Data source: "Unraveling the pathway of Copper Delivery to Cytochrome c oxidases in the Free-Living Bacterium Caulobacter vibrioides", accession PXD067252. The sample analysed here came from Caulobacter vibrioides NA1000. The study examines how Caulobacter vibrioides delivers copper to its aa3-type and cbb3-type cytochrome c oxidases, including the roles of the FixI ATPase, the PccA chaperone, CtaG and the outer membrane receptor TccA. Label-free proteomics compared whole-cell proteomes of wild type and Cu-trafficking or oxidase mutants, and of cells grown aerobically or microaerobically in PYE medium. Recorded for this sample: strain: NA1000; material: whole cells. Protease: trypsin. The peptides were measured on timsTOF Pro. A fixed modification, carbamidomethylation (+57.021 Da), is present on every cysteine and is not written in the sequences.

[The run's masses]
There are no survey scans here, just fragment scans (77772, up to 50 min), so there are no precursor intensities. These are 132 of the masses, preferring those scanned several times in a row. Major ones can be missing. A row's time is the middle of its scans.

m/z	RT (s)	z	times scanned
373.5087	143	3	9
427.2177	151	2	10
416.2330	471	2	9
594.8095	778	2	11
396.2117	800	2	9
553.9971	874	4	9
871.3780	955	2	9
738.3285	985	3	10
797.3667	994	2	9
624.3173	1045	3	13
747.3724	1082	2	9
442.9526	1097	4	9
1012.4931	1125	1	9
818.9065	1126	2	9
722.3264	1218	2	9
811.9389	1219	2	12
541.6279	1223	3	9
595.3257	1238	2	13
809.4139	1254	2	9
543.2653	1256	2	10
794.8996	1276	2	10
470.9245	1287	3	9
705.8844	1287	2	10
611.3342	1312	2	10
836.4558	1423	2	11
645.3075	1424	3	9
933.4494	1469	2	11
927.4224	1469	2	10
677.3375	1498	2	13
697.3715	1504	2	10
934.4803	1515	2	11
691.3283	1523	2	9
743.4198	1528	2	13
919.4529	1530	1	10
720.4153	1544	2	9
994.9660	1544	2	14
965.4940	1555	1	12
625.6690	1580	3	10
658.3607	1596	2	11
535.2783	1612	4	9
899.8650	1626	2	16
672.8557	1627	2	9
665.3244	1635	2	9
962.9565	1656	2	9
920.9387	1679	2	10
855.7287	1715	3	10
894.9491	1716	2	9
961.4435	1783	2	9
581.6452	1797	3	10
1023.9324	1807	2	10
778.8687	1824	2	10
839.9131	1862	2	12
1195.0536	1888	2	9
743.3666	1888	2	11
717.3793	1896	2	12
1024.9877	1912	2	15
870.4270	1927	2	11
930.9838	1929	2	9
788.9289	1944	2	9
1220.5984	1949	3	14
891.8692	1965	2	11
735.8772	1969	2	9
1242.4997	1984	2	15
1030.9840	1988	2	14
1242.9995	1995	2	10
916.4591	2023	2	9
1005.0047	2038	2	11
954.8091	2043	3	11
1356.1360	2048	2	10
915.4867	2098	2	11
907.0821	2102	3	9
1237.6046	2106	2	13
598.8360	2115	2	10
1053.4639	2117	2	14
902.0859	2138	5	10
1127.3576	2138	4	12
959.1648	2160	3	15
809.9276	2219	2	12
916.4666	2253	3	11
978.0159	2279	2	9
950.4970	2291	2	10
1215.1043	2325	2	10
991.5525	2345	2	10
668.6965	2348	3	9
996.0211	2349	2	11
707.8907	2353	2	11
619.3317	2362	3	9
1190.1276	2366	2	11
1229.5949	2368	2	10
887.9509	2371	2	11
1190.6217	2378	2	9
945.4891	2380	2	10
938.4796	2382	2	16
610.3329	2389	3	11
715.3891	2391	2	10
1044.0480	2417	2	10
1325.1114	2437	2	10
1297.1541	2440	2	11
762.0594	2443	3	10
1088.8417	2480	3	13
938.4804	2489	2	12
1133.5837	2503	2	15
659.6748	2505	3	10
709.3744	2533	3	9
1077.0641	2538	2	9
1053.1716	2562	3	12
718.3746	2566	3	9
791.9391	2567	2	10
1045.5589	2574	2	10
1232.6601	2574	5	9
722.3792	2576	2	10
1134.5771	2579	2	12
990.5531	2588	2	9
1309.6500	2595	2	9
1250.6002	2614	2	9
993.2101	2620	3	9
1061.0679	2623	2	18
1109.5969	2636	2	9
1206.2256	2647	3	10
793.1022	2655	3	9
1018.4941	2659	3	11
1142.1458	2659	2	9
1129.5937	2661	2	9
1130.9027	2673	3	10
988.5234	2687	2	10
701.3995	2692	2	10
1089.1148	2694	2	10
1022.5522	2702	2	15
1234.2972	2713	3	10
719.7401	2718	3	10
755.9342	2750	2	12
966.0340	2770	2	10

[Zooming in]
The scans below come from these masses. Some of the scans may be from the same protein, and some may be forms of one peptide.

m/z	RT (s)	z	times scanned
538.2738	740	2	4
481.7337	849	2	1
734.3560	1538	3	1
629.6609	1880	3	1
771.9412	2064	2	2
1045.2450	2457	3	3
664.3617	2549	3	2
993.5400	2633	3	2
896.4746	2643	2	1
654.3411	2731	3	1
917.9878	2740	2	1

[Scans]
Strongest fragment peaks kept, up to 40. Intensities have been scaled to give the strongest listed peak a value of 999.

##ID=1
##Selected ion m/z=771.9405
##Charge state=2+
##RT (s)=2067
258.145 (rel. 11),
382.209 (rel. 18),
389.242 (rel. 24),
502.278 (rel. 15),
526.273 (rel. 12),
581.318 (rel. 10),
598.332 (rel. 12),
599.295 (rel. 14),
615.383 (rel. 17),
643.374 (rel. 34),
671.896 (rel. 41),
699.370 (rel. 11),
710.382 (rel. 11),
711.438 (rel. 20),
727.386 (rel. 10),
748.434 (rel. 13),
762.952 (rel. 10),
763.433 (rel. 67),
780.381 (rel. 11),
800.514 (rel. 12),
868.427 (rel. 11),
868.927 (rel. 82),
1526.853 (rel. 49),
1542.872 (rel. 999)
Best match: SLGTGNTLALLNGRR, 60%
Source protein: TonB-dependent outer membrane receptor (CCNA_01034, A0A0H3C8G9), if the peptide is right
Ion assignments: b3+ at 258.15; y4+ at 502.28; y5-NH3+ at 598.33; y12++ at 643.37; y6-NH3+ at 711.44; parent-NH3++ at 763.43; parent+ at 1542.87

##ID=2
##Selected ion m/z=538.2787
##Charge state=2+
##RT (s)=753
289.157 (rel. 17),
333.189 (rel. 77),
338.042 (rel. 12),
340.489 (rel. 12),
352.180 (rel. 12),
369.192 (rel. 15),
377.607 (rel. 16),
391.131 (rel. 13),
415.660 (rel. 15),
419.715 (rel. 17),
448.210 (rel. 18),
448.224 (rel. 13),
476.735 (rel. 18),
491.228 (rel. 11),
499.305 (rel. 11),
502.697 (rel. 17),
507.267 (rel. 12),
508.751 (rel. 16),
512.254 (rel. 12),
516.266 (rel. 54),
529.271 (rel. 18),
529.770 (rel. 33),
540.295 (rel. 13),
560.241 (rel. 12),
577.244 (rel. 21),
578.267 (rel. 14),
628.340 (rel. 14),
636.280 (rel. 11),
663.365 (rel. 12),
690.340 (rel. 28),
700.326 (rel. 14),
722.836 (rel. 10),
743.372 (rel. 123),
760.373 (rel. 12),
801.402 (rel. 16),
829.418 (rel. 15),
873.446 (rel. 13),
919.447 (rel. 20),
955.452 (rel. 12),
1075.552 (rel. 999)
Best match: AGTRLEDGTR, 90%
Source protein: TonB-dependent outer membrane receptor (CCNA_01034, A0A0H3C8G9)
Ion assignments: y3+ at 333.19; b4-NH3+ at 369.19; y4+ at 448.21; b5+ at 499.31; parent-H2O++ at 529.27; parent-NH3++ at 529.77; y5-NH3+ at 560.24; b6+ at 628.34; y6+ at 690.34; b7+ at 743.37; y7-NH3+ at 829.42; parent+ at 1075.55

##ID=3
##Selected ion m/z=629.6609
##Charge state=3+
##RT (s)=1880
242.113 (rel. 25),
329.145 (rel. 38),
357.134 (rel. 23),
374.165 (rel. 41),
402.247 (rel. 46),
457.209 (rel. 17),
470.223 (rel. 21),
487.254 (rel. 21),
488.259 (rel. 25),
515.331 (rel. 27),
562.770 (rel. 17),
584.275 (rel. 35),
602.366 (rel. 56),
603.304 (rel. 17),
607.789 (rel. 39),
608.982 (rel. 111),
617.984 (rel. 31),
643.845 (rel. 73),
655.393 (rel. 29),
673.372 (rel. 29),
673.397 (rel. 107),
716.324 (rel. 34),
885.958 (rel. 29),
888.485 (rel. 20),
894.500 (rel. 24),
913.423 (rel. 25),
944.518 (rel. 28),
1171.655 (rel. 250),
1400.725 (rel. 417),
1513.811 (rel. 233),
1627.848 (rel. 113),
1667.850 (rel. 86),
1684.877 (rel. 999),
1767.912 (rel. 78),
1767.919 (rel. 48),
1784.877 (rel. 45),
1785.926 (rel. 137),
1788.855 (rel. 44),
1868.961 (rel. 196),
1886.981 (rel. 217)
Best match: TTGNLNDARGDVASLNLR, 99%
Source protein: TonB-dependent outer membrane receptor (CCNA_01034, A0A0H3C8G9)
Ion assignments: b3-H2O+ at 242.11; b4+ at 374.17; y3+ at 402.25; b5-NH3+ at 470.22; b5+ at 487.25; y4+ at 515.33; y5+ at 602.37; b12++ at 607.79; y12++ at 643.85; y6-H2O+ at 655.39; y6+ at 673.40; b7+ at 716.32; y9+ at 944.52; y11+ at 1171.66; y13+ at 1400.73; y14+ at 1513.81; y15+ at 1627.85; y16-NH3+ at 1667.85; y16+ at 1684.88; y17-H2O+ at 1767.91; y17+ at 1785.93; parent+ at 1886.98

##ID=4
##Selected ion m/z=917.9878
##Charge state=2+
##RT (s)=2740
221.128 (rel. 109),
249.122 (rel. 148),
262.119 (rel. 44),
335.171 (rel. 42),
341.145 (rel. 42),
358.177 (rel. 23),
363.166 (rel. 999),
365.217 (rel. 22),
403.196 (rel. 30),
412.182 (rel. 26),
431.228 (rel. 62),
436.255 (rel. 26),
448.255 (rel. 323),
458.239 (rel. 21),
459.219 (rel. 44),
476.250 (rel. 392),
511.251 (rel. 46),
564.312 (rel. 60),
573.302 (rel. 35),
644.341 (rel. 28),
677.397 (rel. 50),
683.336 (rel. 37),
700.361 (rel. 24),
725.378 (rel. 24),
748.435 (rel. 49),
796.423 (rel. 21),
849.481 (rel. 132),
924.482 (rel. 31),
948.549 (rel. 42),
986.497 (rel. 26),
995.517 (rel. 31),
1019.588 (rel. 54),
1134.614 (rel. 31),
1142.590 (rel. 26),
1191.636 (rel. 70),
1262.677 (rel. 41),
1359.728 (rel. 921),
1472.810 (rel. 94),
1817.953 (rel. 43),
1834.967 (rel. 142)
Best match: TFNIPAGDAVTALQAFAK, 99%
Source protein: TonB-dependent outer membrane receptor (CCNA_01034, A0A0H3C8G9)
Ion assignments: a2+ at 221.13; b2+ at 249.12; FN internal at 262.12; a3+ at 335.17; PAGD internal at 341.15; b3+ at 363.17; y3+ at 365.22; PAGDA internal at 412.18; y4+ at 436.26; a4+ at 448.26; b4-H2O+ at 458.24; b4-NH3+ at 459.22; b4+ at 476.25; PAGDAV internal at 511.25; y5+ at 564.31; b5+ at 573.30; b6+ at 644.34; y6+ at 677.40; y7+ at 748.44; y8+ at 849.48; y9+ at 948.55; b10+ at 986.50; y10+ at 1019.59; y11+ at 1134.61; y12+ at 1191.64; y13+ at 1262.68; y14+ at 1359.73; y15+ at 1472.81; parent+ at 1834.97

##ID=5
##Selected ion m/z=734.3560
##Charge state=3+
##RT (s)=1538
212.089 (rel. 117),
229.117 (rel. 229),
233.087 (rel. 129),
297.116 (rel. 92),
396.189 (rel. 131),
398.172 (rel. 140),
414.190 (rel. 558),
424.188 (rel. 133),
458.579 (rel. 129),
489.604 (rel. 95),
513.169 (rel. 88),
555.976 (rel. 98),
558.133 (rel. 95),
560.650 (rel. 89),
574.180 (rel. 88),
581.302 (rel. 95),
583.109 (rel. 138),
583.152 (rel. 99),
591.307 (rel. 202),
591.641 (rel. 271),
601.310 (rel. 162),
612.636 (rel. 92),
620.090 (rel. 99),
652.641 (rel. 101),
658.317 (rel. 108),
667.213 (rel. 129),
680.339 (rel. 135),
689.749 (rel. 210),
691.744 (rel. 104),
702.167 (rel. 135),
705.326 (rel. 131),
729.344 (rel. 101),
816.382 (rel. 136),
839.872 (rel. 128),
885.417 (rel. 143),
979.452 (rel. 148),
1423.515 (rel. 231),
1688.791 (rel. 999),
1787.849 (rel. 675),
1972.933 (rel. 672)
Best match: VEGQVGGSEGTSYREGTFNVK, 60%
Source protein: TonB-dependent outer membrane receptor (CCNA_01034, A0A0H3C8G9), if the peptide is right
Ion assignments: b2+ at 229.12; b4-H2O+ at 396.19; y5-NH3+ at 591.31; y19+++ at 658.32; y15++ at 816.38; y17-H2O++ at 885.42; y16+ at 1688.79; y17+ at 1787.85; y19+ at 1972.93

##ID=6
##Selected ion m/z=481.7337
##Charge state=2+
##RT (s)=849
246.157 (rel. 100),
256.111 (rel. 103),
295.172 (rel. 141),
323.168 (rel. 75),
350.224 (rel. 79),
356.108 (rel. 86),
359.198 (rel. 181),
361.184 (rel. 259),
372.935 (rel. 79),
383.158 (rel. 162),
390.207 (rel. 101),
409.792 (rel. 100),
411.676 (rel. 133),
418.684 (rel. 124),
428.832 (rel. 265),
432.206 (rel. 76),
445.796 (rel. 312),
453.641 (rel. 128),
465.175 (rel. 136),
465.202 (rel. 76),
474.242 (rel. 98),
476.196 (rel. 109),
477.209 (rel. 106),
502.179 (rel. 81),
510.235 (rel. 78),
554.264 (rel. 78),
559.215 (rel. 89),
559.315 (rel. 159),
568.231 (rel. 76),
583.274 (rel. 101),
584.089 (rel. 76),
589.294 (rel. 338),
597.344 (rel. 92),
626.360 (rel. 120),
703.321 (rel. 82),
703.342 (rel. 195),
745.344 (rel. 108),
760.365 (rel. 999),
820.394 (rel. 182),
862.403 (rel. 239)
Relative to scan 3, this peptide measures about 924.51 Da lighter. Shifted by that mass: that scan's y14+ to 589.29 (y5+ here), y15+ to 703.34 (y6+ here), y16+ to 760.37 (y7+ here).
Best match: TTGNLN[Deamidated]DAR, 95%
Source protein: TonB-dependent outer membrane receptor (CCNA_01034, A0A0H3C8G9)
Ion assignments: y2+ at 246.16; y3+ at 361.18; y5+ at 589.29; y6+ at 703.34; y7+ at 760.37

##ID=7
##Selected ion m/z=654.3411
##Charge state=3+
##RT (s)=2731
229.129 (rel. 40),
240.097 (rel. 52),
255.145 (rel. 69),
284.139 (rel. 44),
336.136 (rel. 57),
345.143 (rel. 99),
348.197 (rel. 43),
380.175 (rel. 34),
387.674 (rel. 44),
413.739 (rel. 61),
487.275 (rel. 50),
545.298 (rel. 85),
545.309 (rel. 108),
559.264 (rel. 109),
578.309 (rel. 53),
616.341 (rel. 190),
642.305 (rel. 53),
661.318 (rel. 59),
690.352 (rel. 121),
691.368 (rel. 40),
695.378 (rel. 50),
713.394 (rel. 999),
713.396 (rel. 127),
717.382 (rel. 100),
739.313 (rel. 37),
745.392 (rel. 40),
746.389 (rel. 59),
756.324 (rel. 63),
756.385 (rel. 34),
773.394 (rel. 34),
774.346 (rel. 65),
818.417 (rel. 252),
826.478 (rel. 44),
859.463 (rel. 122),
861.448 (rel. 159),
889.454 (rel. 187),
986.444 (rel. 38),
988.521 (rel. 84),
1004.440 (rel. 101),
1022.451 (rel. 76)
Best match: STSSPWGAFTLIPATTAPR, 90%
Source protein: TonB-dependent outer membrane receptor (CCNA_01034, A0A0H3C8G9)
Ion assignments: y2-NH3+ at 255.15; PW internal at 284.14; b4-H2O+ at 345.14; y7-H2O++ at 348.20; y8++ at 413.74; y5+ at 545.31; PWGAF internal at 559.26; y6+ at 616.34; y7-H2O+ at 695.38; y7+ at 713.39; b8-H2O+ at 756.32; b8+ at 774.35; y8+ at 826.48; b10-H2O+ at 1004.44; b10+ at 1022.45

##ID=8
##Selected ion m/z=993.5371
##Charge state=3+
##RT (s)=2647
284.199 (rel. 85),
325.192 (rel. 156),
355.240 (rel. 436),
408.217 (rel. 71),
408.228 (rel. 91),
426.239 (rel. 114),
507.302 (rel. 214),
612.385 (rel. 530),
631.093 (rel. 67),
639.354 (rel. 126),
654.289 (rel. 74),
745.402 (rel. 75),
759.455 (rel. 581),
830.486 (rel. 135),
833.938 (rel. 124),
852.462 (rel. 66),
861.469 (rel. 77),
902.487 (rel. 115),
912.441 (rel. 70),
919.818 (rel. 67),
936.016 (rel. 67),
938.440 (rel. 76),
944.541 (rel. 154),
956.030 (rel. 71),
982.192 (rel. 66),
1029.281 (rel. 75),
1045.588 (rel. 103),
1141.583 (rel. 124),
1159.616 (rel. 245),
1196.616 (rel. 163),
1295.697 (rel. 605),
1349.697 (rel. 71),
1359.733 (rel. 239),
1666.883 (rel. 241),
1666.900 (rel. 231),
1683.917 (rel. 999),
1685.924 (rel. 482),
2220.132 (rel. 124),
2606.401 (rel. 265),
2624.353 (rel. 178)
Best match: AVLAPGTQTEN[Deamidated]LVPVQTVNTNAFPVAGIR, 50%; or AVLAPGTQ[Deamidated]TENLVPVQTVNTNAFPVAGIR, 35%
Localization is not certain.
Source protein: TonB-dependent outer membrane receptor (CCNA_01034, A0A0H3C8G9)
Ion assignments, taking the likeliest candidate: b3+ at 284.20; b4+ at 355.24; PVQT internal at 426.24; y6+ at 612.39; y7+ at 759.46; y8+ at 830.49; y16-NH3++ at 833.94; y9+ at 944.54; y10+ at 1045.59; y11+ at 1159.62; b12+ at 1196.62; b13+ at 1295.70; y13+ at 1359.73; y16-NH3+ at 1666.88; y16+ at 1683.92; b22+ at 2220.13; y25-H2O+ at 2606.40; y25+ at 2624.35

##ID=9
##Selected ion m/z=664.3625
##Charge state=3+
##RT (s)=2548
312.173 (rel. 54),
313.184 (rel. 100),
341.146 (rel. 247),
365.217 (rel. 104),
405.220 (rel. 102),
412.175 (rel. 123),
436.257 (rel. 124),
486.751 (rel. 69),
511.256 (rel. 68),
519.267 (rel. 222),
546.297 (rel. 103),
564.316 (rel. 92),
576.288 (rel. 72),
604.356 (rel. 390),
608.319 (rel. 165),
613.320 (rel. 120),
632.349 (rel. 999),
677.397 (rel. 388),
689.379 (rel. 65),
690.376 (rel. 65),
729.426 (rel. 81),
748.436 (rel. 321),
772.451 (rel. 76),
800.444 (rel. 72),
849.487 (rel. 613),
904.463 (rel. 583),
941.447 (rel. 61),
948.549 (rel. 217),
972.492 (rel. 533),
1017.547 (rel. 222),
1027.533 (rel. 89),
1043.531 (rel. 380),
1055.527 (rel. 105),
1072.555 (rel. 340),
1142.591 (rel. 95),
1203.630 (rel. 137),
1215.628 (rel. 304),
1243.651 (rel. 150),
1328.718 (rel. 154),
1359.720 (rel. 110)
Relative to scan 4, this peptide measures about 156.10 Da heavier. Shared peaks include scan 4's y3+, y4+, y5+, y6+, y7+, y8+, y9+ and y14+. Shifted by that mass: scan 4's b2+ to 405.22 (b3+ here), b3+ to 519.27 (b4+ here), b4+ to 632.35 (b5+ here), b6+ to 800.44 (b7+ here), b10+ to 1142.59 (b11+ here).
Best match: RTFNIPAGDAVTALQAFAK, 99%
Source protein: TonB-dependent outer membrane receptor (CCNA_01034, A0A0H3C8G9)
Ion assignments: PAGD internal at 341.15; y3+ at 365.22; b3+ at 405.22; y4+ at 436.26; b9++ at 486.75; b4+ at 519.27; y5+ at 564.32; a5+ at 604.36; b12-H2O++ at 613.32; b5+ at 632.35; y6+ at 677.40; y7+ at 748.44; a7+ at 772.45; b7+ at 800.44; y8+ at 849.49; y9+ at 948.55; b9+ at 972.49; b10+ at 1043.53; b11+ at 1142.59; b12+ at 1243.65; y14+ at 1359.72

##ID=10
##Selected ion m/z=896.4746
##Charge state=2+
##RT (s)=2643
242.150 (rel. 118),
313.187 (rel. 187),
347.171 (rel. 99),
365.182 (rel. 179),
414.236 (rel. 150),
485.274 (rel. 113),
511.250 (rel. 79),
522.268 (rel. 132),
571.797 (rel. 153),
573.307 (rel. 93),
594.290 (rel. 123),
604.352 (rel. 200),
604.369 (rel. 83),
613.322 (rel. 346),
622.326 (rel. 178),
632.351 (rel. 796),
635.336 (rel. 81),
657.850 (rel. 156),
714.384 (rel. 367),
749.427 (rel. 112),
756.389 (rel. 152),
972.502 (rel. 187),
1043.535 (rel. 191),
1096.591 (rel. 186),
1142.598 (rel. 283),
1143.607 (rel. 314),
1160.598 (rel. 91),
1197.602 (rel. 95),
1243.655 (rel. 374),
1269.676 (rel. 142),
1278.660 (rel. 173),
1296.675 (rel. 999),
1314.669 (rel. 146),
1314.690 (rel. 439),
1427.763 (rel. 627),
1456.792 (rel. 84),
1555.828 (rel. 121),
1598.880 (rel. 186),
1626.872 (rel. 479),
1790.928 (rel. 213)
Against scan 9, the neutral mass is about 199.13 Da lighter. The peaks in common include scan 9's b5+, b9+, b10+, b11+ and b12+. Shifted by that mass: that scan's y5+ to 365.18 (y3+ here), y9+ to 749.43 (y7+ here), y14+ to 1160.60 (y12+ here).
Best match: RTFNIPAGDAVTALQAF, 99%
Source protein: TonB-dependent outer membrane receptor (CCNA_01034, A0A0H3C8G9)
Ion assignments: LQ internal at 242.15; ALQ internal at 313.19; y3-H2O+ at 347.17; y3+ at 365.18; TALQ internal at 414.24; PAGDAV internal at 511.25; b10++ at 522.27; b11++ at 571.80; b12-H2O++ at 613.32; b12++ at 622.33; b5+ at 632.35; b13++ at 657.85; b14++ at 714.38; y7+ at 749.43; b9+ at 972.50; b10+ at 1043.54; b11+ at 1142.60; b11+ 13C at 1143.61; y12+ at 1160.60; b12+ at 1243.66; b13-H2O+ at 1296.68; b13+ at 1314.69; b14+ at 1427.76; b15+ at 1555.83; b16+ at 1626.87

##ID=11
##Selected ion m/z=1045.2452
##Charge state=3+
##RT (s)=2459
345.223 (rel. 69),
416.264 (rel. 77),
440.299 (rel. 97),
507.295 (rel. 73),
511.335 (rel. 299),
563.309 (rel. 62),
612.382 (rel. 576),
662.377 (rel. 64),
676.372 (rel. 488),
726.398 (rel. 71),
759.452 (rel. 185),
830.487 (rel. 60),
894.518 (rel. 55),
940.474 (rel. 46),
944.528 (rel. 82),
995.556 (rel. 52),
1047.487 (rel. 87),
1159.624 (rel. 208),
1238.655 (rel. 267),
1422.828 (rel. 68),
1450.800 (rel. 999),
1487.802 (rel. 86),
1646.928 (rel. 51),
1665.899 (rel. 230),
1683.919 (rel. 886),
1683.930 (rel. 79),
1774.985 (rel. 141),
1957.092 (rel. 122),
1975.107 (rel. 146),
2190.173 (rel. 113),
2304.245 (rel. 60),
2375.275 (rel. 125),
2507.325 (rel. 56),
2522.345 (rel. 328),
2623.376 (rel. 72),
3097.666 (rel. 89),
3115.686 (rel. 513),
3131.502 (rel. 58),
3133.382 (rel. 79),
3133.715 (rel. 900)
Best match: RAVLAPGTQTENLVPVQTVNTNAFPVAGIR, 99%
Source protein: TonB-dependent outer membrane receptor (CCNA_01034, A0A0H3C8G9)
Ion assignments: y3+ at 345.22; y4+ at 416.26; b4+ at 440.30; b5+ at 511.34; y6+ at 612.38; b13++ at 676.37; y7+ at 759.45; y8+ at 830.49; b9+ at 894.52; y9+ at 944.53; b10+ at 995.56; y11+ at 1159.62; b12+ at 1238.66; b14+ at 1450.80; y14+ at 1487.80; b16+ at 1646.93; y16-H2O+ at 1665.90; y16+ at 1683.92; b17+ at 1774.99; b19-H2O+ at 1957.09; b19+ at 1975.11; b21+ at 2190.17; b22+ at 2304.25; b23+ at 2375.28; b24+ at 2522.35; y25+ at 2623.38; parent+ at 3133.72

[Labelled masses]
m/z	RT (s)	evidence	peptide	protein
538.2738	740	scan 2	AGTRLEDGTR	TonB-dependent outer membrane receptor (A0A0H3C8G9)
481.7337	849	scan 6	TTGNLN[Deamidated]DAR	TonB-dependent outer membrane receptor (A0A0H3C8G9)
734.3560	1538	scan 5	VEGQVGGSEGTSYREGTFNVK (uncertain)	TonB-dependent outer membrane receptor (A0A0H3C8G9), if the peptide is right
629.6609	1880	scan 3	TTGNLNDARGDVASLNLR	TonB-dependent outer membrane receptor (A0A0H3C8G9)
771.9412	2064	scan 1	SLGTGNTLALLNGRR (uncertain)	TonB-dependent outer membrane receptor (A0A0H3C8G9), if the peptide is right
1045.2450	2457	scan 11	RAVLAPGTQTENLVPVQTVNTNAFPVAGIR	TonB-dependent outer membrane receptor (A0A0H3C8G9)
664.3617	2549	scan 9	RTFNIPAGDAVTALQAFAK	TonB-dependent outer membrane receptor (A0A0H3C8G9)
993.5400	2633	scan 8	AVLAPGTQTEN[Deamidated]LVPVQTVNTNAFPVAGIR (site uncertain)	TonB-dependent outer membrane receptor (A0A0H3C8G9)
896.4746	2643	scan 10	RTFNIPAGDAVTALQAF	TonB-dependent outer membrane receptor (A0A0H3C8G9)
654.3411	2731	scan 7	STSSPWGAFTLIPATTAPR	TonB-dependent outer membrane receptor (A0A0H3C8G9)
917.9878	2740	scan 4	TFNIPAGDAVTALQAFAK	TonB-dependent outer membrane receptor (A0A0H3C8G9)

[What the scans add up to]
- Scans 2, 3, 4, 6, 7, 8, 9, 10 and 11: 9 peptides of TonB-dependent outer membrane receptor (CCNA_01034, A0A0H3C8G9). These scans cover residues 34-52, 186-203, 218-247, 303-312 and 357-375 of its 1094 residues. Scans 1 and 5 may belong here too.